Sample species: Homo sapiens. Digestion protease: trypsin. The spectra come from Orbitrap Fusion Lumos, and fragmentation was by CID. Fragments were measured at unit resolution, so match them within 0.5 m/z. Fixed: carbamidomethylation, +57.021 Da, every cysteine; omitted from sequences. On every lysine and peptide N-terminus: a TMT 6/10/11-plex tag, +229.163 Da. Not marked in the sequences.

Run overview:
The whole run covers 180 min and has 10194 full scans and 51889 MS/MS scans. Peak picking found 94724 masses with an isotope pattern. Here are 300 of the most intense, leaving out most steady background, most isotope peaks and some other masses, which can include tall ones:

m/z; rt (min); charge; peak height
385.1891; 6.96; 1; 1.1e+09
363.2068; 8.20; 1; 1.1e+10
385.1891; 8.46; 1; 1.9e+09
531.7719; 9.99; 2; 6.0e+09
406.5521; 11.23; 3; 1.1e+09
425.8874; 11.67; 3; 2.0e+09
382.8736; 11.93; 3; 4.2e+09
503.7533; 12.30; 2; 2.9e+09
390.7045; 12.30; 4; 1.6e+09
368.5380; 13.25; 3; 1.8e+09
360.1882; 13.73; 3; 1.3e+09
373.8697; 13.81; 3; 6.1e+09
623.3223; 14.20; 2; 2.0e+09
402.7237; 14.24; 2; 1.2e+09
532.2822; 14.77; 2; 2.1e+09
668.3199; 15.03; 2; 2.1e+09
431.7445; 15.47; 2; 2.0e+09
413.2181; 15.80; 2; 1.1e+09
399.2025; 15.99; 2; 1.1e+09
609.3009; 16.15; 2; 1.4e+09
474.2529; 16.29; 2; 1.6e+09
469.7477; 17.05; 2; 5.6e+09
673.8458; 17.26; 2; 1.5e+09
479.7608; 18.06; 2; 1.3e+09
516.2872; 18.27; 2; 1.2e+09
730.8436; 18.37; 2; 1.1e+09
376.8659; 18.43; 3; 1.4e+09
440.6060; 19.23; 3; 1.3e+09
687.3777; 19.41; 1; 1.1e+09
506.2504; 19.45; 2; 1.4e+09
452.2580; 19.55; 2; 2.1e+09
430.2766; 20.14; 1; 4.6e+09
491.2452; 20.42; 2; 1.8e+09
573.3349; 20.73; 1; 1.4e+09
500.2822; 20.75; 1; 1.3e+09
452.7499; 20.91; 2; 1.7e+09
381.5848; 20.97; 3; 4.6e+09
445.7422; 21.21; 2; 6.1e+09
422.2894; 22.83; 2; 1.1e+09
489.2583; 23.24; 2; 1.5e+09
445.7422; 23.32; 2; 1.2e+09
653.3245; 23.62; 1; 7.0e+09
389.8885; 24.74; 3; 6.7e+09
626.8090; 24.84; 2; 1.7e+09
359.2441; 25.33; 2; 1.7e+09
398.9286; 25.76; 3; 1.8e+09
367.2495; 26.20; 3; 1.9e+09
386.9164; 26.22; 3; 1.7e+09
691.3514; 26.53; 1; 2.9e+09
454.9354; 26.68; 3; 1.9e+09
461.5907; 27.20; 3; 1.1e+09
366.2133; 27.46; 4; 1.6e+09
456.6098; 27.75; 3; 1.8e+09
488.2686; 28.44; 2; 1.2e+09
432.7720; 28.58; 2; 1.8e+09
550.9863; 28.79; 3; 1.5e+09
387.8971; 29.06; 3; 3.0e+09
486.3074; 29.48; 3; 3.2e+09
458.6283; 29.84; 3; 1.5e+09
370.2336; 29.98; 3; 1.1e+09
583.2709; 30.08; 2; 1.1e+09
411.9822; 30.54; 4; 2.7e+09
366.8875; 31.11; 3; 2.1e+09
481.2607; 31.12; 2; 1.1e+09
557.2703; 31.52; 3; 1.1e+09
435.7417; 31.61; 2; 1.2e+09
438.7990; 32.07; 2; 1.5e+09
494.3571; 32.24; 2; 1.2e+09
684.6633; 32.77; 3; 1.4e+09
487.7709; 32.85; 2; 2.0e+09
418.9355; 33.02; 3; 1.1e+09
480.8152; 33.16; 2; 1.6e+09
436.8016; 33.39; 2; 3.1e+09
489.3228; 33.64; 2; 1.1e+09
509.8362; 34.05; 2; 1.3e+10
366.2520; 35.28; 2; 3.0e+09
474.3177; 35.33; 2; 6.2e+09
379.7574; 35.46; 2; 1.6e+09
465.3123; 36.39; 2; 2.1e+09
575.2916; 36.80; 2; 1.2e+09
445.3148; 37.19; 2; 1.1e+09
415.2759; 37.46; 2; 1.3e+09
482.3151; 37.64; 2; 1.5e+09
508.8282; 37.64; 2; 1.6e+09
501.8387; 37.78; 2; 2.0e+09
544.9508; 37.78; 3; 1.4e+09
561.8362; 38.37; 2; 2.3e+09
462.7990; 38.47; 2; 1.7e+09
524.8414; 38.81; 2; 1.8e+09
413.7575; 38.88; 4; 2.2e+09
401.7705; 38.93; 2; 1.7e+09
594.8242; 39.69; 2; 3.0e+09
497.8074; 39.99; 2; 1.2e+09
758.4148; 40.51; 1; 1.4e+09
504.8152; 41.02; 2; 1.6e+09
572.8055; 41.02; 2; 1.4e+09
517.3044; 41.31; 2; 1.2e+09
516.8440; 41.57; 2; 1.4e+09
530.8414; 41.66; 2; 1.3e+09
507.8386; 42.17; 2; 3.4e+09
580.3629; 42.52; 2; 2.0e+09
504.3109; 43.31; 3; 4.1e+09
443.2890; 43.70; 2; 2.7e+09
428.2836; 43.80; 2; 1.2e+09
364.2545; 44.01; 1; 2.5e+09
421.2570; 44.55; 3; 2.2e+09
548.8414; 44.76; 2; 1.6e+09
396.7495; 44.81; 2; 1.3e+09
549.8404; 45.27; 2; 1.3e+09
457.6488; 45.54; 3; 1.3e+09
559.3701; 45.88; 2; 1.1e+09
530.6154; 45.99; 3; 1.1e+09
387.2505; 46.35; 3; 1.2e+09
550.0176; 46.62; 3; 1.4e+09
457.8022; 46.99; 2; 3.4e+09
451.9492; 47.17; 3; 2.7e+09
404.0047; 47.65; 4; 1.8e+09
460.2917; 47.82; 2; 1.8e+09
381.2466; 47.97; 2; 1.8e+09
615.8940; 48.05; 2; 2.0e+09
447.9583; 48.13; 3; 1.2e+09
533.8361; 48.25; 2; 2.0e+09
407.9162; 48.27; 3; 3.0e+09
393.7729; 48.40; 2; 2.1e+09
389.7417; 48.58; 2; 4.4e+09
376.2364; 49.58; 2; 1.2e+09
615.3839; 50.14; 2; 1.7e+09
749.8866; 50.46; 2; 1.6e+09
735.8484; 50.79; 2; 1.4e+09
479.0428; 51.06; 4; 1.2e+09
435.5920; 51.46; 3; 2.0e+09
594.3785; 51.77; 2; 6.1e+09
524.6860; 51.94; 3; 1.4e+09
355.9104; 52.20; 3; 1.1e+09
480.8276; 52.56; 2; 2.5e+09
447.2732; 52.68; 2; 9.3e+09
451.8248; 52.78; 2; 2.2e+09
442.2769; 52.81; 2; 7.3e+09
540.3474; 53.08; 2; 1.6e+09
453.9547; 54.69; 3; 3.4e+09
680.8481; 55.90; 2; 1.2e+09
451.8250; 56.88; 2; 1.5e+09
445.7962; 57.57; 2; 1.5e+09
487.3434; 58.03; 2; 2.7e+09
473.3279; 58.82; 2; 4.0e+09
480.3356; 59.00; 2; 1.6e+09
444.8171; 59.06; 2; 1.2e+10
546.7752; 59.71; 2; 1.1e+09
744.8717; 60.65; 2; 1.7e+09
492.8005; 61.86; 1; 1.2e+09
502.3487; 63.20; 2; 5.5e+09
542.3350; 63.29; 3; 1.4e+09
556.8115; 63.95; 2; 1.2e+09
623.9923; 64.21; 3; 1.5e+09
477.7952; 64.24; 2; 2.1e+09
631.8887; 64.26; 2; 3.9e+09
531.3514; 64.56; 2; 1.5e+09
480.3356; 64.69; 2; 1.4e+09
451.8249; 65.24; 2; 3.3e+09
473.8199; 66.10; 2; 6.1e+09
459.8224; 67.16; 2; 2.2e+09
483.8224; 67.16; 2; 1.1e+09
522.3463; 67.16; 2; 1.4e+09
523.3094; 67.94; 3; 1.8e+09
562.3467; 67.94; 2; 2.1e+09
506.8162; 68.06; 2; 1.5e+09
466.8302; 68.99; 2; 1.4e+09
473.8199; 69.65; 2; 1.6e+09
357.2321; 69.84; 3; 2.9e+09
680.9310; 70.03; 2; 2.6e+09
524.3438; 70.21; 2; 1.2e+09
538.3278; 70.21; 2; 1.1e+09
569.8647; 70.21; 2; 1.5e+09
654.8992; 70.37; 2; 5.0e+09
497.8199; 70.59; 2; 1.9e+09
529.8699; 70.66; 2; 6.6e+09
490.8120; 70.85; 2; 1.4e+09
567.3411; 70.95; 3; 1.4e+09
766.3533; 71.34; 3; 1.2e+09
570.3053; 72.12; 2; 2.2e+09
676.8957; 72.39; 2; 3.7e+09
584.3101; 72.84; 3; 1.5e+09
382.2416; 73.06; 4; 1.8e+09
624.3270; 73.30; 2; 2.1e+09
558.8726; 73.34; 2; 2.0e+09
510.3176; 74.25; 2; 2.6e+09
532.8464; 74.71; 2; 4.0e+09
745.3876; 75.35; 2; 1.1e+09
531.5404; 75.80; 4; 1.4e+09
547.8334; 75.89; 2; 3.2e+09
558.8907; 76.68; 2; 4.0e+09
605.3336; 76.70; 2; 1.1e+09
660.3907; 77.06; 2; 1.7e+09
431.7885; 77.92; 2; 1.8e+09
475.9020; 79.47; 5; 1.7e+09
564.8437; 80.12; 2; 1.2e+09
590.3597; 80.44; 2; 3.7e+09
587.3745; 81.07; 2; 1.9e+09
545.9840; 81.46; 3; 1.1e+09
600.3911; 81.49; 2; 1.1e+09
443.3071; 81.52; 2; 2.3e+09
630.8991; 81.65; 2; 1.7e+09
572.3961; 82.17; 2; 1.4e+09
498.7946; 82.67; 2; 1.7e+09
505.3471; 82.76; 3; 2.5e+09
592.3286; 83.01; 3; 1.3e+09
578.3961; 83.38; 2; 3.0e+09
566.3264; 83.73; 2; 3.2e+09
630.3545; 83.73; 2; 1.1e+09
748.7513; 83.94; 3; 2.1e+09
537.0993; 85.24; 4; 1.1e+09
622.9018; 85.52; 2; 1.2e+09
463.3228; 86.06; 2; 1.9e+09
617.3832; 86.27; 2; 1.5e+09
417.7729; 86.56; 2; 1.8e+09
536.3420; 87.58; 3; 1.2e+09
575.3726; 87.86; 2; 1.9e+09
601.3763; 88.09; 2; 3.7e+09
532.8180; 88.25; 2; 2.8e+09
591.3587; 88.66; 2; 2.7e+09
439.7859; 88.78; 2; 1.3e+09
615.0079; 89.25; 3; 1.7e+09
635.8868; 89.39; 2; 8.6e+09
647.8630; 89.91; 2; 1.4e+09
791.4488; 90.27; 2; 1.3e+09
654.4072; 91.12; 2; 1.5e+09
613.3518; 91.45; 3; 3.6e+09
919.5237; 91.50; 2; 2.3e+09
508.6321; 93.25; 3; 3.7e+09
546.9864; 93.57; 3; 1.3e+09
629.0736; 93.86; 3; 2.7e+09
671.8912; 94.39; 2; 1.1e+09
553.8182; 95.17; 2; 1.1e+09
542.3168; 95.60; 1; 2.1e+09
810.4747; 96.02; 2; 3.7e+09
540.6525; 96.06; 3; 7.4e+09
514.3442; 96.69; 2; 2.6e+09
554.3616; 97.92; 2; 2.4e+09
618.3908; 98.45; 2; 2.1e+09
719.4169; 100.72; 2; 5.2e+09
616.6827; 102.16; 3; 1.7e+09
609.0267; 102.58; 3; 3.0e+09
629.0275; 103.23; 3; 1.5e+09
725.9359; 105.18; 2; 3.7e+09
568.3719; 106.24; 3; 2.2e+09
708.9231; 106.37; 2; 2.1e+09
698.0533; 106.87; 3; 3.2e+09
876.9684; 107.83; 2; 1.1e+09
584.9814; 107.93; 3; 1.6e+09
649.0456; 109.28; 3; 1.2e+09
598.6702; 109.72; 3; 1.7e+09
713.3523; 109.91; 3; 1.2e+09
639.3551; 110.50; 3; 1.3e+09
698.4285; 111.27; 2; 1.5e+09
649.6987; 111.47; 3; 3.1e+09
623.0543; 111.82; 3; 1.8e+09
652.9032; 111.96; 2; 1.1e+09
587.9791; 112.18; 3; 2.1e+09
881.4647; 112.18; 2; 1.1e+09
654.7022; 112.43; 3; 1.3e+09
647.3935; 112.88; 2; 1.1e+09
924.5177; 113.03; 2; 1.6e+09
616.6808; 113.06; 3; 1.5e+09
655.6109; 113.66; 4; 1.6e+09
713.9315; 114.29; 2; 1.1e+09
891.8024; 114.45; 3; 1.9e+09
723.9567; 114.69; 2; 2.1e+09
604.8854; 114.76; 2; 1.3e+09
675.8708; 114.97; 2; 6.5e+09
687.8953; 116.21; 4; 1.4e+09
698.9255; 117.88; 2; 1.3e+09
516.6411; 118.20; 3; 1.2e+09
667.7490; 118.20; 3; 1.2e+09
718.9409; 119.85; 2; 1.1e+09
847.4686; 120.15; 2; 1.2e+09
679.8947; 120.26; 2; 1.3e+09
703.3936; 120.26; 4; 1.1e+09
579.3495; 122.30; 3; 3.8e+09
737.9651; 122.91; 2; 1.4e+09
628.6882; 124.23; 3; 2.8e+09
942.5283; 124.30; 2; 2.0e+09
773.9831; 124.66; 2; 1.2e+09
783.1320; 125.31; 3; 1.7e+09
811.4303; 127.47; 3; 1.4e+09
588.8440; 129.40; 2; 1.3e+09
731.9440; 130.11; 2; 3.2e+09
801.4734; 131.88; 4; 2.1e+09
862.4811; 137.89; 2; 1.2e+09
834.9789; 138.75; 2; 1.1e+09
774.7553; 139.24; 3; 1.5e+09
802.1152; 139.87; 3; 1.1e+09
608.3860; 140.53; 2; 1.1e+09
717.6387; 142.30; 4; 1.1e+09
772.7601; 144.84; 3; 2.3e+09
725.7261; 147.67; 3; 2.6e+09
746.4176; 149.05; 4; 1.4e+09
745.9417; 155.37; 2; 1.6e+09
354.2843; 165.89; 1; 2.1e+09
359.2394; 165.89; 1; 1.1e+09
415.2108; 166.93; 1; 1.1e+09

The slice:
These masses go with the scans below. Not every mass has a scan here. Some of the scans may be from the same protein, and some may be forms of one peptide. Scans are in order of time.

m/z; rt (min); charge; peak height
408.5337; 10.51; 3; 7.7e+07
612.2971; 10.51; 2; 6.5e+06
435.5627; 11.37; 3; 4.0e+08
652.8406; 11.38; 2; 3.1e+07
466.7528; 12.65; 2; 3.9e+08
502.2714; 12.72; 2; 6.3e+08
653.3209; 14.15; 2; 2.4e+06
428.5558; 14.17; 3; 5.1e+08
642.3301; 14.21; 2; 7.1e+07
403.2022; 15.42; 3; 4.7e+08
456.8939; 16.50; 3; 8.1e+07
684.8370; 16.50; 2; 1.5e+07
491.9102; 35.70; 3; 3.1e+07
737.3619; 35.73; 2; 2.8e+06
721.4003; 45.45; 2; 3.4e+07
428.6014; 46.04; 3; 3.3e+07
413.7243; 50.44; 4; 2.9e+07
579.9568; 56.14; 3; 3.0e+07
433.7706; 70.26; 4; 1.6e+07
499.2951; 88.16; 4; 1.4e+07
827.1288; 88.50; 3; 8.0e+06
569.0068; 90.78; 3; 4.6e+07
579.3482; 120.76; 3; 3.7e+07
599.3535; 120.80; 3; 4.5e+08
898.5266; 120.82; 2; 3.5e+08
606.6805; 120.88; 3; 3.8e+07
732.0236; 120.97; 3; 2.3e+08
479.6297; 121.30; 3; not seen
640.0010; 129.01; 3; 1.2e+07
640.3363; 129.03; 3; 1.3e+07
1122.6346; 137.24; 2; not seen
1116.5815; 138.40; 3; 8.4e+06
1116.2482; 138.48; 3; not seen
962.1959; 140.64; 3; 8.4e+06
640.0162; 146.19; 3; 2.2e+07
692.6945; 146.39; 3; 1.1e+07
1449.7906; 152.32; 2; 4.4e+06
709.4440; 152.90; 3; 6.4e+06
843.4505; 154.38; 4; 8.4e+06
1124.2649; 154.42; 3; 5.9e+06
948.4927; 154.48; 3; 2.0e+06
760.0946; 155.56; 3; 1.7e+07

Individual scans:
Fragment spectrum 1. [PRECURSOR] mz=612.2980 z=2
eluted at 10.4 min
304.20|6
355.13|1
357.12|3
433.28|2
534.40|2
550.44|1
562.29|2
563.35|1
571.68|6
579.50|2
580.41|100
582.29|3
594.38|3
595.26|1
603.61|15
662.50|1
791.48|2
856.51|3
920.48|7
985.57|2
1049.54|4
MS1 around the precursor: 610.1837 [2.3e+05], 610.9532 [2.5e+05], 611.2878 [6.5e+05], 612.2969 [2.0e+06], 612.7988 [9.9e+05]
Fragment assignments: y2 +ER 304.20; y3 +E 433.28; b4 791.48; b5 +E 920.48; b6 +E 1049.54; p-H2O++ 603.61
Likeliest peptide: RM(+15.99)EEEER, confident
Protein: Plectin (PLEC, Q15149)

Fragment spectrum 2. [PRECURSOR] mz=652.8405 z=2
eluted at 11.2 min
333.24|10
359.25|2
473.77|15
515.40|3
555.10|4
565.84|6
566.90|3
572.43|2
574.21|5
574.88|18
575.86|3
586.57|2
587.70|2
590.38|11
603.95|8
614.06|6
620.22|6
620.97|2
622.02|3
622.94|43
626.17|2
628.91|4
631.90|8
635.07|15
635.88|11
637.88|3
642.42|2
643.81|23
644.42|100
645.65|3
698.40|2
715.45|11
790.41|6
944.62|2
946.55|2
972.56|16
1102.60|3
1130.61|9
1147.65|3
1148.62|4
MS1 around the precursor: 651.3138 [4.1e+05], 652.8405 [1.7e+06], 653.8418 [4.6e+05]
Fragment assignments: y3 +SAR 333.24; y5 +QE 590.38; y7 +AE 790.41; y8 +R 946.55; y8++ 473.77; b1 +E 359.25; b2 +R 515.40; b4 +AE 715.45; b6 +QE 972.56; b8 +SA 1130.61; b8++ 565.84; y5-H2O 572.43; b4-NH3 698.40; a6 944.62; a8 1102.60; p-H2O++ 643.81
Likeliest peptide: ERAEQESAR, confident
Protein: Plectin (PLEC, Q15149)

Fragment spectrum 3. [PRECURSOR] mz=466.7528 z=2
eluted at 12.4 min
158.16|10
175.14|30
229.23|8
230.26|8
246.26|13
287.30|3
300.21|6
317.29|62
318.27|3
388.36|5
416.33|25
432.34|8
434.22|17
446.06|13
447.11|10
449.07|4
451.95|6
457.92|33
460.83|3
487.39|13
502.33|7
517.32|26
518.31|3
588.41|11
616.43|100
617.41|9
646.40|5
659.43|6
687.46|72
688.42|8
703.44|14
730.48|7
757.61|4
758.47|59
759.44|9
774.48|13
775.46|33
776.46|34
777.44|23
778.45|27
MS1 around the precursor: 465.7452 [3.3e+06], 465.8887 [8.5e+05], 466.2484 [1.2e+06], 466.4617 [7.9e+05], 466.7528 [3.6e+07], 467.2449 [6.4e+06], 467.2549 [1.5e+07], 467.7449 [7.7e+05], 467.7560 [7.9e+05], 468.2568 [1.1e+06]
Fragment assignments: y1 +R 175.14; y2 +A 246.26; y3 +A 317.29; y5 +AE 517.32; y6 +E 646.40; b1 +G 287.30; b2 +E 416.33; b3 +A 487.39; b4 +E 616.43; b5 +A 687.46; b6 +A 758.47; y1-NH3 158.16; y2-NH3 229.23; y3-NH3 300.21; a2 388.36; a4 588.41; a5 659.43; a6 730.48; p-H2O++ 457.92; y5 isotope 518.31; b4 isotope 617.41; b5 isotope 688.42; b6 isotope 759.44
Likeliest peptide: GEAEAAR, confident
Protein: Plectin (PLEC, Q15149)

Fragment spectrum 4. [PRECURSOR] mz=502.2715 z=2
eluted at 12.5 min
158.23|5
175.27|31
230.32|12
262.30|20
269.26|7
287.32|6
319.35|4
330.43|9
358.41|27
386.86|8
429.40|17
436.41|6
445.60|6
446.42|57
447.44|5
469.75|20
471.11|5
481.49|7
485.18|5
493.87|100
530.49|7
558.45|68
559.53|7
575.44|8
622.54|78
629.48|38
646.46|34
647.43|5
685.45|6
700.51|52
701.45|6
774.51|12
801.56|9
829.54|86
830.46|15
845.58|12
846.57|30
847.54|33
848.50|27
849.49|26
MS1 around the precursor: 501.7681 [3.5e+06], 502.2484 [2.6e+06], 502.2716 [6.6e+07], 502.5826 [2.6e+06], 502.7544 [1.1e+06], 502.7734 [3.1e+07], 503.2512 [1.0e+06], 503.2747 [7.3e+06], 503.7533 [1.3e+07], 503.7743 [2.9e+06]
Fragment assignments: y1 +R 175.27; y4 +AAE 446.42; y5 +E 575.44; y6 +A 646.46; b1 +Q 358.41; b2 +A 429.40; b3 +E 558.45; b4 +A 629.48; b5 +A 700.51; b6 +E 829.54; y1-NH3 158.23; y2-NH3 287.32; a1 330.43; a3 530.49; a6 801.56; y4 isotope 447.44; b3 isotope 559.53; y6 isotope 647.43; b5 isotope 701.45; b6 isotope 830.46
Likeliest peptide: QAEAAER, confident
Protein: Plectin (PLEC, Q15149)

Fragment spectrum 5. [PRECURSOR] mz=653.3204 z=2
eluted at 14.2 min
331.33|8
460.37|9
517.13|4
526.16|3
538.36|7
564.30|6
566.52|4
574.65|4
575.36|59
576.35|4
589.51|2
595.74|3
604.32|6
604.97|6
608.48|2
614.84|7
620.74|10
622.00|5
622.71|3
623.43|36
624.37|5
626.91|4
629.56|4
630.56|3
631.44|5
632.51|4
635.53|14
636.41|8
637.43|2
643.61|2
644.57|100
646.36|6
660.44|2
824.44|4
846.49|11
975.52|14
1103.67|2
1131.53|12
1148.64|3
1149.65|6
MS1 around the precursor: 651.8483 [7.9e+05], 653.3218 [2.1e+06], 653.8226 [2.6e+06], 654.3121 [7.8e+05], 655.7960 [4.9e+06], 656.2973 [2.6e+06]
Fragment assignments: y3 +GVR 331.33; y4 +E 460.37; y5 +E 589.51; y6 +A 660.44; b3 +QHE(+21.98) 646.36; b5 +AE 846.49; b6 +E 975.52; b8 +GV 1131.53; a8 1103.67; p-H2O++ 644.57
Likeliest peptide: QHEAEEGVR with a sodium ion in place of a proton (+21.982 Da) (unlocalised), fairly confident
Protein: Plectin (PLEC, Q15149)

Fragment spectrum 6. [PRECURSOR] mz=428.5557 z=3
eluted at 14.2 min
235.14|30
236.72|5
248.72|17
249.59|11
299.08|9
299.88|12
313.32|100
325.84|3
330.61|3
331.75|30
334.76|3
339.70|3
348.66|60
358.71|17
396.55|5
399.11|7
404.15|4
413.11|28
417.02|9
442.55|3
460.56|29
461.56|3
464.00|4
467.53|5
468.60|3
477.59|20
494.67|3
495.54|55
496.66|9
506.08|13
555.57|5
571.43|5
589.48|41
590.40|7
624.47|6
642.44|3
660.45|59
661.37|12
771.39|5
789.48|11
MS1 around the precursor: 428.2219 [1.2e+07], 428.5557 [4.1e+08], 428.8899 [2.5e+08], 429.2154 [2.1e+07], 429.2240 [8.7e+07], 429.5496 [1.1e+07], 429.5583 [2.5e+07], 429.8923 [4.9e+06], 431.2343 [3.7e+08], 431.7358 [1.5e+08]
Compared with scan 5, the neutral mass is about 21.98 Da lighter. Shared peaks include scan 5's y4, y5 and y6. Shifted by that mass: that scan's b3 to 624.47.
Fragment assignments: y4 460.56; y5 +E 589.48; y6 +A 660.45; y7 +E 789.48; y8++ +H 464.00; b2 +QH 495.54; b3 +E 624.47; b4++ +A 348.66; b5++ +E 413.11; b6++ +E 477.59; b7++ +G 506.08; b8++ +V 555.57; y5-H2O 571.43; y6-H2O 642.44; a2 467.53; y4 isotope 461.56; b2 isotope 496.66; y5 isotope 590.40; y6 isotope 661.37
Likeliest peptide: QHEAEEGVR, confident
Protein: Plectin (PLEC, Q15149)

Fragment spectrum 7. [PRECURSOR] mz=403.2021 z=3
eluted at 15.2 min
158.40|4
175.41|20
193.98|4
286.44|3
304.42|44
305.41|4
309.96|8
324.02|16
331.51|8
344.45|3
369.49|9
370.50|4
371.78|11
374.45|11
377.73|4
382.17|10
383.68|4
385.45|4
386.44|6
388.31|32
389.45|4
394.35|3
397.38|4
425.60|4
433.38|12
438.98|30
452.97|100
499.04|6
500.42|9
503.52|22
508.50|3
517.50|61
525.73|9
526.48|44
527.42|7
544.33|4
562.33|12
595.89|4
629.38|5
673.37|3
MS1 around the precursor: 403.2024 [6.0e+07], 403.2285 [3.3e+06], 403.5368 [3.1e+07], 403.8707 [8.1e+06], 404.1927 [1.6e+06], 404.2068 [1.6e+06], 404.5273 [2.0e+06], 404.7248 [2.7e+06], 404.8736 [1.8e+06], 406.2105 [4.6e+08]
Fragment assignments: y1 +R 175.41; y2 +E 304.42; y3 +E 433.38; y4 +E 562.33; b1 +R 386.44; b1++ 193.98; b3++ +ME 324.02; b4++ +E 388.31; b5++ +E 452.97; b2-NH3 500.42; b2 or b6++ 517.50
Likeliest peptide: RMEEEER, confident
Protein: Plectin (PLEC, Q15149)

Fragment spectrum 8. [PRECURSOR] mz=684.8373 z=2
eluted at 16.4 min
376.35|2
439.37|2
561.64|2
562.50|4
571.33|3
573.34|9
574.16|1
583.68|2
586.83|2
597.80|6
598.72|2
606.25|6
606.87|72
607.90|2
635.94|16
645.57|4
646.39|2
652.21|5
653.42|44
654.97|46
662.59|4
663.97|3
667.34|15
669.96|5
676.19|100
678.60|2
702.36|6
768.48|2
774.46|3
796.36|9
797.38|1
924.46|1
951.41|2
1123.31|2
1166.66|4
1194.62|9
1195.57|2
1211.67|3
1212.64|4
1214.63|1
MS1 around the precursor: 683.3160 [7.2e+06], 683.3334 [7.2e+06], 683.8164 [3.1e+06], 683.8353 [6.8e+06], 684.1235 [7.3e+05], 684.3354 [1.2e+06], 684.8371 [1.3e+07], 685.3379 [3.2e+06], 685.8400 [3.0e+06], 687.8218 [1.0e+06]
Fragment assignments: y5 573.34; y6 +E 702.36; b4 667.34; b5 +E 796.36; b9 1194.62; a9 1166.66; p-H2O++ 676.19; y5 isotope 574.16; b5 isotope 797.38; b9 isotope 1195.57
Likeliest peptide: QSAEEQAQAR + a sodium ion in place of a proton (+21.982 Da) (site open), fairly confident
Protein: Plectin (PLEC, Q15149)

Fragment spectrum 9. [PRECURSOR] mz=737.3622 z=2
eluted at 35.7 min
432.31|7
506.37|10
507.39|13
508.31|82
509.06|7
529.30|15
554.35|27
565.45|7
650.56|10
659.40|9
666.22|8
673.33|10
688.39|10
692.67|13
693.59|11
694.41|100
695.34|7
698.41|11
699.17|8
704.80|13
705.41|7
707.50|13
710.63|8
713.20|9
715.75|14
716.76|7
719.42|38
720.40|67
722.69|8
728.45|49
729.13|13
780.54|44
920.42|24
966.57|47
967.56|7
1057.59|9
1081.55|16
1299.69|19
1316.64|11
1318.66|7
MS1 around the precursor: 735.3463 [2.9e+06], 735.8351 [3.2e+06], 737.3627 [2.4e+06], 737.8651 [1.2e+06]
Fragment assignments: y4 554.35; y6 +PE 780.54; y8 +GE 966.57; y9 +N(+0.98) 1081.55; b2 +YN(+0.98) 508.31; b3 +G 565.45; b4 +E 694.41; b6 +PE 920.42; b7 +H 1057.59; b7++ 529.30; b9 +IE 1299.69; b9++ 650.56; p-H2O++ 728.45; b4 isotope 695.34; y8 isotope 967.56
Likeliest peptide: YN(+0.98)GEPEHIER, confident
Protein: Delta(14)-sterol reductase LBR (LBR, Q14739)

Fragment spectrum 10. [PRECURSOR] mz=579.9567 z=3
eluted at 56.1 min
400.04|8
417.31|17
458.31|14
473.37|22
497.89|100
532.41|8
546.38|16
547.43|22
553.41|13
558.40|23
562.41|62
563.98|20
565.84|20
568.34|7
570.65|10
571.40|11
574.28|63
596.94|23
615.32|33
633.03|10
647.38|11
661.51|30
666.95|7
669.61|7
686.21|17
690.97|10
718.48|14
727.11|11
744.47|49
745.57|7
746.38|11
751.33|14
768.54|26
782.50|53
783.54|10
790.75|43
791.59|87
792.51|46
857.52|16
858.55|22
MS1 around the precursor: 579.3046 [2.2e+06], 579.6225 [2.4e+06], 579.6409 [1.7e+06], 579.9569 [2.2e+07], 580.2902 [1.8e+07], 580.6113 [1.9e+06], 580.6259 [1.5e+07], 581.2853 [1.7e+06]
Fragment assignments: y3 +NQR 417.31; y4 +E 546.38; y6 +AE(+21.98) 768.54; y8++ +LL 497.89; y9++ +E 562.41; y11++ +QE 690.97; b3 +QQE 615.32; b4 +E 744.47; b5 +L 857.52; b8++ +LAE(+21.98) 596.94; b9++ +E 661.51; b10++ +N 718.48; b11++ +Q 782.50; y6-NH3 751.33; a2 458.31; p-H2O+++ 574.28; b4 isotope 745.57
Likeliest peptide: QQEELLAEENQR and a sodium ion in place of a proton (+21.982 Da), position not fixed by the fragments, fairly confident
Protein: Plectin (PLEC, Q15149)

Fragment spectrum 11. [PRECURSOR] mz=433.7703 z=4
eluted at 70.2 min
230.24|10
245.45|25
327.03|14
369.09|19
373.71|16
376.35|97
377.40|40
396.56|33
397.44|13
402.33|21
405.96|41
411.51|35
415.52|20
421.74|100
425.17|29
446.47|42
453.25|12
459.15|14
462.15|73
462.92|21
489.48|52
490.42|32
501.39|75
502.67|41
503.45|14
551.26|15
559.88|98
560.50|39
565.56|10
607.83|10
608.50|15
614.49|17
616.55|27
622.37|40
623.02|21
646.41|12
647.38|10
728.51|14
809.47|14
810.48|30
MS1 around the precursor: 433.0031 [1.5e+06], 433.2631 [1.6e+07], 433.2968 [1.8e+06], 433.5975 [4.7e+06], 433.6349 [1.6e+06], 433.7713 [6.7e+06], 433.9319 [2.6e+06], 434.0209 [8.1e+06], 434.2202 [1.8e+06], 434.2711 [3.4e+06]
Fragment assignments: y1 +K 376.35; y2 +L 489.48; y2++ 245.45; y5++ +HQH 446.47; y6++ +L 502.67; y7++ +N 559.88; y7+++ 373.71; y8++ +L 616.55; y8+++ 411.51; b2 +AT 402.33; b3 +V 501.39; b4 +L 614.49; b5 +N 728.51; b6++ +L 421.74; b9++ +HQH 622.37; y3-H2O 608.50
Likeliest peptide: ATVLNLHQHLK, confident
Protein: Nesprin-2 (SYNE2, Q8WXH0)

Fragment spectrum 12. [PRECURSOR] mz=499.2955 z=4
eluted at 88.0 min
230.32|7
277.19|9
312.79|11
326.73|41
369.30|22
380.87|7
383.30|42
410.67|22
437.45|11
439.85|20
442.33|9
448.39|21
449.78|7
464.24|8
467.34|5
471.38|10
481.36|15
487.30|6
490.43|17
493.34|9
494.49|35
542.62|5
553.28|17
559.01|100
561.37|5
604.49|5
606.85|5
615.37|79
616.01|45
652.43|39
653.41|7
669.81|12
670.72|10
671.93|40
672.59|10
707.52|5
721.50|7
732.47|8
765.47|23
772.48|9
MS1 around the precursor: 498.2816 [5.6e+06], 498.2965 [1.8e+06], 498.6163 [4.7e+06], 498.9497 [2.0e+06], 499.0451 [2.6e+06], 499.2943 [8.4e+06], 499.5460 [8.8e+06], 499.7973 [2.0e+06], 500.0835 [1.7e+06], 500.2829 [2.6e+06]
Fragment assignments: y3 +PMK 604.49; y4++ +R 380.87; y5++ +I 437.45; y6++ +N 494.49; y7++ +E 559.01; y8++ +L 615.37; y8+++ 410.67; y9++ +I 671.93; y9+++ 448.39; y10++ +V 721.50; y10+++ 481.36; b3 +HGE 553.28; b3++ 277.19; b4 +V 652.43; b4++ 326.73; b5 +I 765.47; b5++ 383.30; b6++ +L 439.85; b8++ +EN 561.37; b4 isotope 653.41
Likeliest peptide: HGEVILENIRPMK, confident
Protein: Nesprin-2 (SYNE2, Q8WXH0)

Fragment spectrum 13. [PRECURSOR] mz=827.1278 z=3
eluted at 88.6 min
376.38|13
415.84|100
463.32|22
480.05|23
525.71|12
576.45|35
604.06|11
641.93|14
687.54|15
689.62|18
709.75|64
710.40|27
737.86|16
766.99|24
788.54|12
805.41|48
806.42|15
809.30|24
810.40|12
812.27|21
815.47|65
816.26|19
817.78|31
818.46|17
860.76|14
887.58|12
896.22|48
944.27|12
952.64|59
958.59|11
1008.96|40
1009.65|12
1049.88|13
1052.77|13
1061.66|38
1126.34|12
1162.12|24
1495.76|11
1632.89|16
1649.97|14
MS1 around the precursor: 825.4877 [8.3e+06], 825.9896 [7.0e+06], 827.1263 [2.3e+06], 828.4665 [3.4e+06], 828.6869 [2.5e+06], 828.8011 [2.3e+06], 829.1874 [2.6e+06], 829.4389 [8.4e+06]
Fragment assignments: y1 +K 376.38; y2 +S 463.32; y3 +L 576.45; y4 +I 689.62; y6 +GN 860.76; y8 +NS 1061.66; y13 1649.97; b3++ +KQD 415.84; b4 +Q 958.59; b4++ 480.05; b8++ 709.75; b9++ +N 766.99; b12++ +SGN 896.22; b13++ +I 952.64; b14++ +L 1008.96; b15++ +S 1052.77; y13-NH3 1632.89; a2 687.54
Likeliest peptide: KQDQPTFDNSGNILSK, confident
Protein: Nesprin-2 (SYNE2, Q8WXH0)

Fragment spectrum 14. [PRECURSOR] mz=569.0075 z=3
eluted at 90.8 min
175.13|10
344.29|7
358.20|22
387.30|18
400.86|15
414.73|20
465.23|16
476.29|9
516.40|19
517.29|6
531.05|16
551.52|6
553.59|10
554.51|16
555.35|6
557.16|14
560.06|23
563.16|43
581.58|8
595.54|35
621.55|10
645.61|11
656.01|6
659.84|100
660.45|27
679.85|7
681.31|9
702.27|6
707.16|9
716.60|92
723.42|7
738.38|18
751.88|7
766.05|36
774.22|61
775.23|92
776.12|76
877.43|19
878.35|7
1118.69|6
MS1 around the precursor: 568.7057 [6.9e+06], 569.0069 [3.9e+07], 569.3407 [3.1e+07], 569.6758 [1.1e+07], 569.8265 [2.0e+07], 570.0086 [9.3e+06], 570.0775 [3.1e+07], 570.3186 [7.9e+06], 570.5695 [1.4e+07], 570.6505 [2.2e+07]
Fragment assignments: y1 +R 175.13; y3 +LV 387.30; y4 +E 516.40; y7 +TME 877.43; y9 +QI 1118.69; y9++ 560.06; b2++ +KQ 358.20; b3++ +I 414.73; b4++ +T 465.23; b5++ +M 531.05; b6++ +E 595.54; b7++ +E 659.84; b8++ +L 716.60; b9++ +V 766.05; p-H2O+++ 563.16; y4 isotope 517.29; y7 isotope 878.35
Likeliest peptide: KQITMEELVR, confident
Protein: Plectin (PLEC, Q15149)

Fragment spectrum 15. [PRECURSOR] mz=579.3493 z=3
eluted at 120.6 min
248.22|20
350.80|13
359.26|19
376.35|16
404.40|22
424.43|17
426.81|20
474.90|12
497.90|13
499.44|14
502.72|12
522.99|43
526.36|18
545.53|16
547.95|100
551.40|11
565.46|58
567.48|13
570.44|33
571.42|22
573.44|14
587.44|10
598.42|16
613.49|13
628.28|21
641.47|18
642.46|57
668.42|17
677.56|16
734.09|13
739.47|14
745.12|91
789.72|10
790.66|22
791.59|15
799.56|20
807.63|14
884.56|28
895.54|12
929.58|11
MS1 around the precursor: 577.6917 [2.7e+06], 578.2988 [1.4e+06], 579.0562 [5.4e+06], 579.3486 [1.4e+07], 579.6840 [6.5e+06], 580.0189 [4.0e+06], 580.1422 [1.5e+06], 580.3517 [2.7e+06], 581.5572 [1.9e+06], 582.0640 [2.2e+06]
Fragment assignments: y1 +K 376.35; y7 884.56; b4 668.42; b6++ +SP 426.81; y1-NH3 359.26; y4-H2O 641.47; y4-NH3 642.46; y5-NH3 739.47; p-H2O+++ 573.44
Likeliest peptide: DLLPSPAGPVPSK, tentative
Protein: AF4/FMR2 family member 4 (AFF4, Q9UHB7), if the peptide is right

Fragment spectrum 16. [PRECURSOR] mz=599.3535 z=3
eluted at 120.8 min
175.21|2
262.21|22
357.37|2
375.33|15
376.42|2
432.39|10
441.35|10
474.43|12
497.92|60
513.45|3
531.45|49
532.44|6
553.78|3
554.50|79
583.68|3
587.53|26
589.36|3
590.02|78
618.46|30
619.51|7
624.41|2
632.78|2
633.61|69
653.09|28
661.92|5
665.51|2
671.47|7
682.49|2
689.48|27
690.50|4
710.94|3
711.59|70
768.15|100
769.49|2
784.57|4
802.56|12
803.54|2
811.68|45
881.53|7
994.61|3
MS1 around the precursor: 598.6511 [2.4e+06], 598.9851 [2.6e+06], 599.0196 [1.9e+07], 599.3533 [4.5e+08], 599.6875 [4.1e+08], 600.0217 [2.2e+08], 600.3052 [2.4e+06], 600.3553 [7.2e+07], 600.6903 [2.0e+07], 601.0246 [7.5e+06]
Fragment assignments: y1 +R 175.21; y2 +S 262.21; y3 +L 375.33; y4 +V 474.43; y5 +G 531.45; y6 +S 618.46; y7 +A 689.48; y8 +L 802.56; b5 665.51; b7 +SE 881.53; b7++ 441.35; b8 +L 994.61; b8++ 497.92; b9++ +L 554.50; b10++ +A 590.02; b11++ +S 633.61; b12++ +G 661.92; b13++ +V 711.59; b14++ +L 768.15; b15++ +S 811.68; y5-H2O 513.45; y7-H2O 671.47; y8-H2O 784.57; b11-H2O++ 624.41; b12-H2O++ 653.09; y3 isotope 376.42; y5 isotope 532.44; y6 isotope 619.51; y7 isotope 690.50; y8 isotope 803.54
Likeliest peptide: APVPASELLASGVLSR, confident
Protein: Plectin (PLEC, Q15149)

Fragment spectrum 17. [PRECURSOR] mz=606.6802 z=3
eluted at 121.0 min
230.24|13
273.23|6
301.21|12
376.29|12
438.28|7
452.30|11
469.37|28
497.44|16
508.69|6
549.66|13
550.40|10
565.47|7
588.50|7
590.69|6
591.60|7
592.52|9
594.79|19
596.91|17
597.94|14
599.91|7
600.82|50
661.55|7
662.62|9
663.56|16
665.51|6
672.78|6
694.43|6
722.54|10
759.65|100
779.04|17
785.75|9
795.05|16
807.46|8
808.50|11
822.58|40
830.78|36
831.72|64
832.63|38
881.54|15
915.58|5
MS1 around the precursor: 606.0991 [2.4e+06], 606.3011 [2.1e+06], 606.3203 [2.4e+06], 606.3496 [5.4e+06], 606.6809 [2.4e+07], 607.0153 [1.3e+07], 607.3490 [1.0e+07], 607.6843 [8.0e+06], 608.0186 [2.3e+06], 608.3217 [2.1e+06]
Fragment assignments: y9 915.58; y13++ 661.55; y15++ +PV 759.65; b1 +A 301.21; b3 +PV 497.44; b5 +PA 665.51; b9++ 565.47; b13++ 722.54; b14++ +L 779.04; b15++ +S 822.58; a1 273.23; a3 469.37
Likeliest peptide: APVPASELLASGVLSR with a sodium ion in place of a proton (+21.982 Da) (unlocalised), tentative
Protein: Plectin (PLEC, Q15149), if the peptide is right

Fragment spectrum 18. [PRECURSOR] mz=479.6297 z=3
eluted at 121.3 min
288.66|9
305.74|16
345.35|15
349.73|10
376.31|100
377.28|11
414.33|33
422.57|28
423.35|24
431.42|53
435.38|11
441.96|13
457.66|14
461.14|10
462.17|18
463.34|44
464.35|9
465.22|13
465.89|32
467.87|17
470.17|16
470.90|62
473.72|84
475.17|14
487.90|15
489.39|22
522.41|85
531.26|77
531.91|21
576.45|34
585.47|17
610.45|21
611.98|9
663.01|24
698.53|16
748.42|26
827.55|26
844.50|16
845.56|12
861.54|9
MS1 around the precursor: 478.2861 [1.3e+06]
Fragment assignments: y1 +K 376.31; y2 +L 489.39; y3 +S 576.45; y4++ +I 345.35; b4 748.42; b5 +I 861.54; b5++ 431.42; b6++ +S 475.17; b7++ +L 531.26; b7-H2O++ 522.41; b6-H2O++ or y6++ 465.89; p-H2O+++ 473.72; y1 isotope 377.28
Likeliest peptide: EFEIISLK, fairly confident; else ELIIEFSK, doubtful
The fragments do not clearly separate these candidates.
Protein: Nesprin-2 (SYNE2, Q8WXH0)

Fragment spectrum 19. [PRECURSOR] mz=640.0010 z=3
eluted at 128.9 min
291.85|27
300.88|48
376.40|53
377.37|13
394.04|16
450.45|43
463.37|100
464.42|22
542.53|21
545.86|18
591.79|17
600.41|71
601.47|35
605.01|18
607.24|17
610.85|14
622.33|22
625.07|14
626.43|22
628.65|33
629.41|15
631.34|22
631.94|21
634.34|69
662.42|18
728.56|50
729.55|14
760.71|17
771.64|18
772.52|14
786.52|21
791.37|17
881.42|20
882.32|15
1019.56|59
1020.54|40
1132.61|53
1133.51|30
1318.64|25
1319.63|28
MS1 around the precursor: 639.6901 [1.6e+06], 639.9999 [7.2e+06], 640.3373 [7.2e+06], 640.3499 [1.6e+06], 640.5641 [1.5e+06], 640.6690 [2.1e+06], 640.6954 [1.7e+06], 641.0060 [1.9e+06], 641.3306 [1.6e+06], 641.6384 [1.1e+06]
Fragment assignments: y1 +K 376.40; y2 +S 463.37; y3 +H 600.41; y4 +W 786.52; y4++ 394.04; y5++ +L 450.45; y8++ +ELD 628.65; b3 +MWD 662.42; b4 +E 791.37; b6 +LD 1019.56; b7 +L 1132.61; b8 +W 1318.64; b9++ +H 728.56; y5+++ or y3++ 300.88; y1 isotope 377.37; y2 isotope 464.42; y3 isotope 601.47; b6 isotope 1020.54; b7 isotope 1133.51
Likeliest peptide: MWDELDLWHSK, confident
Protein: Nesprin-2 (SYNE2, Q8WXH0)

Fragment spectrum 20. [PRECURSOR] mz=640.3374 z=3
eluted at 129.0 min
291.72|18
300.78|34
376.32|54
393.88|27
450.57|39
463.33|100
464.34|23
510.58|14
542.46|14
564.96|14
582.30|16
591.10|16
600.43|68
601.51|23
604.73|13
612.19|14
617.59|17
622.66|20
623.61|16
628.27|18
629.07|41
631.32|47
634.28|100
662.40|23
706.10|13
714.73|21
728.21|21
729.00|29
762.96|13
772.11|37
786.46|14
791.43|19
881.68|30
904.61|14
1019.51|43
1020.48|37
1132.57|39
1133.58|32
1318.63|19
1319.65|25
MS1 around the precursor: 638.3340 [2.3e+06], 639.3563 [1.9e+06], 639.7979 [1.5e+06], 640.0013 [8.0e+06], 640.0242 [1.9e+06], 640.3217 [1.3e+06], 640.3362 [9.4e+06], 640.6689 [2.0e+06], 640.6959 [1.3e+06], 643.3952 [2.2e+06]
Fragment assignments: y1 +K 376.32; y2 +S 463.33; y3 +H 600.43; y4 +W 786.46; y4++ 393.88; y5++ +L 450.57; y8++ +ELD 629.07; b3 +MWD 662.40; b4 +E 791.43; b5 +L 904.61; b6 +D 1019.51; b6++ 510.58; b7 +L 1132.57; b8 +W 1318.63; b9++ +H 728.21; b10++ +S 772.11; y3-H2O 582.30; b10-H2O++ 762.96; y5+++ or y3++ 300.78; y2 isotope 464.34; y3 isotope 601.51; b7 isotope 1133.58
Likeliest peptide: MWDELDLWHSK isolated at M+1, confident
Protein: Nesprin-2 (SYNE2, Q8WXH0)

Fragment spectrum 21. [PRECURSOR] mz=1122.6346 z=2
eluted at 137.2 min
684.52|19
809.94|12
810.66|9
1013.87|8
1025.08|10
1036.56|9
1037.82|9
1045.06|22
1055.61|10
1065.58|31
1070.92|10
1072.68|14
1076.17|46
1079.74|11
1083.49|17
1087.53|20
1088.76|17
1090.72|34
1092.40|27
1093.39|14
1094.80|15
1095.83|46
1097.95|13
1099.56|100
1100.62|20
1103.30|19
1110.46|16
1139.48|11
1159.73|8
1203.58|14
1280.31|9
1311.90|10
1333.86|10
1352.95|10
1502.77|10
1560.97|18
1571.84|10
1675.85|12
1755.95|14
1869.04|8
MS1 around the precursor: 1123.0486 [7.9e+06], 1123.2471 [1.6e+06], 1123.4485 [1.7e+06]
Fragment assignments: y11 1560.97; y12 +D 1675.85; b4 684.52; b7 +CQD 1087.53; b11 1571.84; b13 +LA 1755.95; b14 +I 1869.04
Likeliest peptide: LLLDCQDIENQLAIK, confident
Protein: Nesprin-2 (SYNE2, Q8WXH0)

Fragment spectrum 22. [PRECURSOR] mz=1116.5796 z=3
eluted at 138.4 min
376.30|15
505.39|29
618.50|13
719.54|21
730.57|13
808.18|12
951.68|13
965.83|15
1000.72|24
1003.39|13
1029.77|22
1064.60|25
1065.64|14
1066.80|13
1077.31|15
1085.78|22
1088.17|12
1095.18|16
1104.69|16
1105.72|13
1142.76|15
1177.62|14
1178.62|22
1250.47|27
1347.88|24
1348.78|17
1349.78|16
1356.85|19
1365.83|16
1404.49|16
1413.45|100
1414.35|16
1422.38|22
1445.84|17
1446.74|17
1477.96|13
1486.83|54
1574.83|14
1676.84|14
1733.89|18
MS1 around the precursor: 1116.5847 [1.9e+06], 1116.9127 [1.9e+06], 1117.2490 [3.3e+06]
Fragment assignments: y1 +K 376.30; y2 +E 505.39; y3 +L 618.50; y4 +T 719.54; y7 +DTE 1064.60; y8 +L 1177.62; y10 +GI 1347.88; y13++ +PVA 808.18; y16++ +ETG 951.68; b5 730.57; b11 1445.84; b12 +E 1574.83; b17++ 1000.72; b19++ +GI 1085.78; b22++ +LDT 1250.47; y7 isotope 1065.64; y10 isotope 1348.78; b11 isotope 1446.74
Likeliest peptide: TQLASWSDPTEETGPVAGILDTETLEK isolated at M+1, tentative; else TQ(+0.98)LASWSDPTEETGPVAGILDTETLEK, doubtful
The extra dalton could be deamidation or an isotope peak.
Protein: Plectin (PLEC, Q15149), if the peptide is right

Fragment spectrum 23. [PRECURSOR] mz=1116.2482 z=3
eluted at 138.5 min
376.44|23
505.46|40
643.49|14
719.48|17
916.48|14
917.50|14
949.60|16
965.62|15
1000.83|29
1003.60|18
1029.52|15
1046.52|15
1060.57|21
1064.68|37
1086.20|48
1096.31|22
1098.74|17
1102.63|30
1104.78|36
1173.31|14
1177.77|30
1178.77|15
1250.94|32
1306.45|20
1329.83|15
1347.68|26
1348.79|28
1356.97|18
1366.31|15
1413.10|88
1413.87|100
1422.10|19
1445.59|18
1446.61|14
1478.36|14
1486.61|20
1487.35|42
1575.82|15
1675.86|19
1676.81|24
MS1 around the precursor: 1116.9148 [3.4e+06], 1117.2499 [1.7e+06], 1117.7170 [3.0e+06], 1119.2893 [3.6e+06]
Fragment assignments: y1 +K 376.44; y2 +E 505.46; y4 +TL 719.48; y6 +TE 949.60; y7 +D 1064.68; y8 +L 1177.77; y10 +GI 1347.68; b4 643.49; b6 +SW 916.48; b7 +S 1003.60; b13 1675.86; b17++ 1000.83; b25++ 1422.10; b26++ +E 1486.61; y7-H2O 1046.52; y10-H2O 1329.83; b25-H2O++ 1413.10; y8 isotope 1178.77; b13 isotope 1676.81
Likeliest peptide: TQLASWSDPTEETGPVAGILDTETLEK, fairly confident
Protein: Plectin (PLEC, Q15149)

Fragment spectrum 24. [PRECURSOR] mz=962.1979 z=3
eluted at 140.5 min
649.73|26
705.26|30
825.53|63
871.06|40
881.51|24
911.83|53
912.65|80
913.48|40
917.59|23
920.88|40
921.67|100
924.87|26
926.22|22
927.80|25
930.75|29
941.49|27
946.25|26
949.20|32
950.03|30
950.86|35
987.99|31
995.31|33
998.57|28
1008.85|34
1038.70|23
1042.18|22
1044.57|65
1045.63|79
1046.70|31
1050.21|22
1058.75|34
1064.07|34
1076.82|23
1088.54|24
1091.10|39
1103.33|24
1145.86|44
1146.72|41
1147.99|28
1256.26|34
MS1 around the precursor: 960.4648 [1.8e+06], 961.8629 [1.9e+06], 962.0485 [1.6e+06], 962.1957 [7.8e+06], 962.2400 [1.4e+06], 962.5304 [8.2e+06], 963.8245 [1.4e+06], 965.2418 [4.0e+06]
Fragment assignments: y7 1044.57; y8 +T 1145.86; b14++ 920.88; y4 or b10++ 705.26
Likeliest peptide: HSMILLENQIGCLTPELSELK isolated at M+1, doubtful
Protein: Nesprin-2 (SYNE2, Q8WXH0), if the peptide is right

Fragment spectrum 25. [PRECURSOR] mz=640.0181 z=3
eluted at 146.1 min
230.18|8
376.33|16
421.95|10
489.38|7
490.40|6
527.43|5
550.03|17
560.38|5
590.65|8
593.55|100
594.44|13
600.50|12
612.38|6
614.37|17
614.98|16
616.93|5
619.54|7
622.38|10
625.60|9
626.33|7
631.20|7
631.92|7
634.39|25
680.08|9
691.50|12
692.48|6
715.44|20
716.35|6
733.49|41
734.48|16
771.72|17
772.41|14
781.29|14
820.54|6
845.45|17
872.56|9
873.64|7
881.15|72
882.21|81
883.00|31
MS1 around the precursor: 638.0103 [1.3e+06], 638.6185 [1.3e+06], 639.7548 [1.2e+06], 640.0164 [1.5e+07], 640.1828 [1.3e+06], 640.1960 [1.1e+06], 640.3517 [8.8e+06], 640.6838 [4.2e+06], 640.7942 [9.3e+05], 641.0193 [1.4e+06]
Fragment assignments: y1 +K 376.33; y2 +L 489.38; y3 +A 560.38; y4 +M 691.50; y5 +E 820.54; y8++ +TIE(+21.98) 593.55; y11++ +LQD 771.72; b4 733.49; b7++ +TIE(+21.98) 550.03; b8++ +E 614.37; b9++ +M 680.08; b3-H2O 600.50; p-H2O+++ 634.39; y4 isotope 692.48; b4 isotope 734.48
Likeliest peptide: FLQDTIEEMALK plus a sodium ion in place of a proton (+21.982 Da), site not determined, fairly confident
Protein: Mitochondrial proton/calcium exchanger protein (LETM1, O95202)

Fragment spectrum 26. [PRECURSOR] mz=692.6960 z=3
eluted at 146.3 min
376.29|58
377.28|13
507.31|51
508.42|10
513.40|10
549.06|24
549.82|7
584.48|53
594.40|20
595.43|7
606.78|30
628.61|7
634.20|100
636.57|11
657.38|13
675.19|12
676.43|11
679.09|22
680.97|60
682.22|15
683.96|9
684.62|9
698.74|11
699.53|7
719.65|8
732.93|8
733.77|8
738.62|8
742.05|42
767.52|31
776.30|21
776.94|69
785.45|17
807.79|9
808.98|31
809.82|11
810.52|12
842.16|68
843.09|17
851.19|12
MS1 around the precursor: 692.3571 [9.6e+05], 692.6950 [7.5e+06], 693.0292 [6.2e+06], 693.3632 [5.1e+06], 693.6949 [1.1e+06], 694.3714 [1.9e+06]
Fragment assignments: y1 +K 376.29; y2 +M 507.31; y3 +S 594.40; y5 +ES 810.52; b7++ 549.06; b8++ +A 584.48; b9++ +V 634.20; b11++ +ES 742.05; b12++ +S 785.45; b13++ +M 851.19; b11-H2O++ 732.93; b13-H2O++ 842.16; y1 isotope 377.28; y2 isotope 508.42; y3 isotope 595.43
Likeliest peptide: DFQEYLAAVESSMK, fairly confident
Protein: Nesprin-2 (SYNE2, Q8WXH0)

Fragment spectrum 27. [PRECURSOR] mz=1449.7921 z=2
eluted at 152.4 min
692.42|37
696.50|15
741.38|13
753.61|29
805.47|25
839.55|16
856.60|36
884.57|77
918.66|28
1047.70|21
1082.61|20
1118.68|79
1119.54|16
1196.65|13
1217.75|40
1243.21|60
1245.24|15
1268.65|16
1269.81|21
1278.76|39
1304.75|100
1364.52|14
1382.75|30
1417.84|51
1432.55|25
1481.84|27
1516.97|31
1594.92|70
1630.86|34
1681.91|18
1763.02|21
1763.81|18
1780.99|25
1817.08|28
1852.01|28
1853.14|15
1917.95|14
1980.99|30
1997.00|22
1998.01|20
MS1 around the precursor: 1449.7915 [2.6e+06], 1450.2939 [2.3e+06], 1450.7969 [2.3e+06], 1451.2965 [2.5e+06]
Fragment assignments: y4 692.42; y5 +I 805.47; y6 +L 918.66; y7 +E 1047.70; y8 +A 1118.68; y9 +V 1217.75; y10 +S 1304.75; y11 +I 1417.84; y12 +V 1516.97; y13 +N 1630.86; y15 +GE 1817.08; y16 +T 1917.95; y22++ 1243.21; y23++ +A 1278.76; b5 696.50; b6 +G 753.61; b7 +M 884.57; b9 +PT 1082.61; b11 +GE 1268.65; b12 +N 1382.75; b13 +V 1481.84; b14 +I 1594.92; b15 +S 1681.91; b16 +V 1780.99; b17 +A 1852.01; b18 +E 1980.99; y23-H2O++ 1269.81; b16-H2O 1763.02; a7 856.60; y8 isotope 1119.54; b17 isotope 1853.14
Likeliest peptide: LAPANGMPTGENVISVAELINAMK, confident
Protein: Mitochondrial proton/calcium exchanger protein (LETM1, O95202)

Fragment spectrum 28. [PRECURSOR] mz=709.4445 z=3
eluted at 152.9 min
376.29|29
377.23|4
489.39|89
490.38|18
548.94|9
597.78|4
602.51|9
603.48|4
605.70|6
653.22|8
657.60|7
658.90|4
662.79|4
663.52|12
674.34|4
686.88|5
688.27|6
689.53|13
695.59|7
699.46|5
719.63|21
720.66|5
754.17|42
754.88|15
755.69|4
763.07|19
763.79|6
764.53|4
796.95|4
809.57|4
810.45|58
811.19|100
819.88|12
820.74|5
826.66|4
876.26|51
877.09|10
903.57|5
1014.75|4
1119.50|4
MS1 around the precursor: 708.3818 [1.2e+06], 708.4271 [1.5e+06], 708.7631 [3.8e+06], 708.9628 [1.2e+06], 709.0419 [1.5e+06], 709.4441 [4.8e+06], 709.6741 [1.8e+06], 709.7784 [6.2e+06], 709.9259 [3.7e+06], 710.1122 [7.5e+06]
Fragment assignments: y1 +K 376.29; y2 +I 489.39; y3 +I 602.51; y4 +S 689.53; b9++ 548.94; b10++ +L 605.70; b12++ +DL 719.63; b13++ +S 763.07; b14++ +I 819.88; b15++ +I 876.26; b13-H2O++ 754.17; b14-H2O++ 810.45; y1 isotope 377.23; y2 isotope 490.38; y3 isotope 603.48
Likeliest peptide: IGVAIGDQILDLSIIK, fairly confident
Protein: Fumarylacetoacetase (FAH, P16930)

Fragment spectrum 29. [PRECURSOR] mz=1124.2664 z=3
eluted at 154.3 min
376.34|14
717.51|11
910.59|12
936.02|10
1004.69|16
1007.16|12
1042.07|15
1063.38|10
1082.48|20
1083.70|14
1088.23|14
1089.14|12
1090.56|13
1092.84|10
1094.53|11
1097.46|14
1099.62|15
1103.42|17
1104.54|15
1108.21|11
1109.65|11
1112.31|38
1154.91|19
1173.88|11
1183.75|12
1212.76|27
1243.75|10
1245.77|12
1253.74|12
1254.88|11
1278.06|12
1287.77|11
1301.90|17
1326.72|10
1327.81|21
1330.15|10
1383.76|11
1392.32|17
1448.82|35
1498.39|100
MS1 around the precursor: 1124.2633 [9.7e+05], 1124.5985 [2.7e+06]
Fragment assignments: y1 +K 376.34; y4 +ELV 717.51; y7 +GMV 1004.69; y9 +LQ 1245.77; b6 910.59; b9 +PFV 1253.74; b16++ 1007.16; b20++ 1212.76; b21++ +M 1278.06; b22++ +V 1327.81; b23++ +E 1392.32; b24++ +L 1448.82; b25++ +V 1498.39; y19-H2O++ 1173.88; b9 isotope 1254.88
Likeliest peptide: YTELSSPFVTESQQDALLQGMVELVK, fairly confident
Protein: Nesprin-2 (SYNE2, Q8WXH0)

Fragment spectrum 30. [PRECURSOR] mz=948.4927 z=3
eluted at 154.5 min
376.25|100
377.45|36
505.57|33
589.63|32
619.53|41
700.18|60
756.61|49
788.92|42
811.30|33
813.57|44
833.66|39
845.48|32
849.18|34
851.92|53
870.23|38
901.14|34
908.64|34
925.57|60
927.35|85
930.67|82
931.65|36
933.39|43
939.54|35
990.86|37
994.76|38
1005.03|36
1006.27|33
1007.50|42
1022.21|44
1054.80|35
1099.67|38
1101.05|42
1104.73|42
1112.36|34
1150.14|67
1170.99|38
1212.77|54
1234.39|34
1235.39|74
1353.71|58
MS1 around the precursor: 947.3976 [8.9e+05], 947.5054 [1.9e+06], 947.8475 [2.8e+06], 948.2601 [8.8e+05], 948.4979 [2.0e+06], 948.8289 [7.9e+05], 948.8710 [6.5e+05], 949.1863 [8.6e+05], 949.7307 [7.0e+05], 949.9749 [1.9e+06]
Fragment assignments: y1 +K 376.25; y2 +E 505.57; y3 +N 619.53; y6 +FDL 994.76; y10++ 788.92; b14++ 925.57; b13++ or b6 851.92; y1 isotope 377.45
Likeliest peptide: QILAPVEESACQFFFDLNEK, fairly confident
Protein: CWF19-like protein 1 (CWF19L1, Q69YN2)

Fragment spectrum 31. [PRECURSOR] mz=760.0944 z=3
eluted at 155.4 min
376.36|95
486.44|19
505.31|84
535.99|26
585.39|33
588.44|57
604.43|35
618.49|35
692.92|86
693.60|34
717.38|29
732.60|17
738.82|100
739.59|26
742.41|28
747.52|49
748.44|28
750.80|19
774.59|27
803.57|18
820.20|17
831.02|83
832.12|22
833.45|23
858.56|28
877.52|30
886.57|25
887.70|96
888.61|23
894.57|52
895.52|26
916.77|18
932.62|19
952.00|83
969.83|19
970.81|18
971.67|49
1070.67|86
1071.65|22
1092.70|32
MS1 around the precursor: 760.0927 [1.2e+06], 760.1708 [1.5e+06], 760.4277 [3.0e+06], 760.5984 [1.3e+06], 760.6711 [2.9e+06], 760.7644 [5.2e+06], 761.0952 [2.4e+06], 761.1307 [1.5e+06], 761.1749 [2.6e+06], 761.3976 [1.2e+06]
Fragment assignments: y1 +K 376.36; y2 +E 505.31; y3 +L 618.49; y4 +E 747.52; y5 +F 894.57; b3 +ELI 585.39; b5 +SW 858.56; b6 +L 971.67; b6++ 486.44; b7 +V 1070.67; b7++ 535.99; b10++ +GQE 692.92; b12++ +FE 831.02; b13++ +L 887.70; b14++ +E 952.00; y4 isotope 748.44; y5 isotope 895.52; b7 isotope 1071.65
Likeliest peptide: ELISWLVGQEFELEK, confident
Protein: Nesprin-2 (SYNE2, Q8WXH0)

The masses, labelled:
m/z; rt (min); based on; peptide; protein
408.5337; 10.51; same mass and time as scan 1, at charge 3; RM(+15.99)EEEER; PLEC
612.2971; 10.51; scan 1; RM(+15.99)EEEER; PLEC
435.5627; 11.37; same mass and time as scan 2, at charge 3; ERAEQESAR; PLEC
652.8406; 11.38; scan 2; ERAEQESAR; PLEC
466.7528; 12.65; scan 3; GEAEAAR; PLEC
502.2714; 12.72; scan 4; QAEAAER; PLEC
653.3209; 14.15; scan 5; QHEAEEGVR and a sodium ion in place of a proton (+21.982 Da), position not fixed by the fragments; PLEC
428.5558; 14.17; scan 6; QHEAEEGVR; PLEC
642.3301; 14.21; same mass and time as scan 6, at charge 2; QHEAEEGVR; PLEC
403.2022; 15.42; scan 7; RMEEEER; PLEC
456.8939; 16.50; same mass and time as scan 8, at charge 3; QSAEEQAQAR with a sodium ion in place of a proton (+21.982 Da) (unlocalised); PLEC
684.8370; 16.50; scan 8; QSAEEQAQAR with a sodium ion in place of a proton (+21.982 Da); the site is not settled; PLEC
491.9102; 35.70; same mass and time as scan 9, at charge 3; YN(+0.98)GEPEHIER; LBR
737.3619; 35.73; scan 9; YN(+0.98)GEPEHIER; LBR
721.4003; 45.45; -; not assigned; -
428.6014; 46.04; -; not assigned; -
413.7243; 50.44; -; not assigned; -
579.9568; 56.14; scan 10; QQEELLAEENQR with a sodium ion in place of a proton (+21.982 Da); the site is not settled; PLEC
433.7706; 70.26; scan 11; ATVLNLHQHLK; SYNE2
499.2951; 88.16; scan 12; HGEVILENIRPMK; SYNE2
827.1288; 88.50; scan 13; KQDQPTFDNSGNILSK; SYNE2
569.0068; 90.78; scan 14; KQITMEELVR; PLEC
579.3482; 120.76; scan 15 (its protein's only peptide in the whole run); DLLPSPAGPVPSK (uncertain); AFF4, if the peptide is right (rests on one peptide)
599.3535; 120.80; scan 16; APVPASELLASGVLSR; PLEC
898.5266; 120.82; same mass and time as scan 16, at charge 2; APVPASELLASGVLSR; PLEC
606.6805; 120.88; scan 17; APVPASELLASGVLSR with a sodium ion in place of a proton (+21.982 Da) (unlocalised) (only a guess); PLEC, if the peptide is right
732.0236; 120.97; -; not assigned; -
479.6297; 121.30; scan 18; EFEIISLK; SYNE2
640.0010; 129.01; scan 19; MWDELDLWHSK; SYNE2
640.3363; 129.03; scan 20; MWDELDLWHSK isolated at M+1; SYNE2
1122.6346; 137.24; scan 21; LLLDCQDIENQLAIK; SYNE2
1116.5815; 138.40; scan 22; TQLASWSDPTEETGPVAGILDTETLEK isolated at M+1 (uncertain); PLEC, if the peptide is right
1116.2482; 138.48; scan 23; TQLASWSDPTEETGPVAGILDTETLEK; PLEC
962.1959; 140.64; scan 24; HSMILLENQIGCLTPELSELK isolated at M+1 (only a guess); SYNE2, if the peptide is right
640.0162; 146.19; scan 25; FLQDTIEEMALK with a sodium ion in place of a proton (+21.982 Da) (unlocalised); LETM1
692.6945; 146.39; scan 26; DFQEYLAAVESSMK; SYNE2
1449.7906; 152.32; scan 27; LAPANGMPTGENVISVAELINAMK; LETM1
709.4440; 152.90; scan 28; IGVAIGDQILDLSIIK; FAH
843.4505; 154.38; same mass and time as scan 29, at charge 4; YTELSSPFVTESQQDALLQGMVELVK; SYNE2
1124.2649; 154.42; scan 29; YTELSSPFVTESQQDALLQGMVELVK; SYNE2
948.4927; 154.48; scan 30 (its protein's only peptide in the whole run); QILAPVEESACQFFFDLNEK; CWF19L1 (rests on one peptide)
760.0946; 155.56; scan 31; ELISWLVGQEFELEK; SYNE2

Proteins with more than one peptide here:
- Scans 1, 2, 3, 4, 5, 6, 7, 8, 10, 14, 16 and 23: 10 peptides of Plectin (PLEC, Q15149). These scans cover residues 1480-1486, 1576-1582, 2163-2171, 2218-2224, 2256-2265, 2696-2704, 2719-2730, 3447-3462, 4027-4036 and 4402-4428 of its 4684 residues. Scans 17 and 22 may belong here too.
- Scans 11, 12, 13, 18, 19, 20, 21, 26, 29 and 31: 9 peptides of Nesprin-2 (SYNE2, Q8WXH0). These scans cover residues 677-692, 1172-1179, 1912-1926, 2524-2537, 3723-3733, 3929-3941, 4062-4072, 4727-4752 and 5208-5222 of its 6885 residues. Scan 24 may belong here too.
- Scans 25 and 27: 2 peptides of Mitochondrial proton/calcium exchanger protein (LETM1, O95202). These scans cover residues 263-274 and 635-658 of its 739 residues.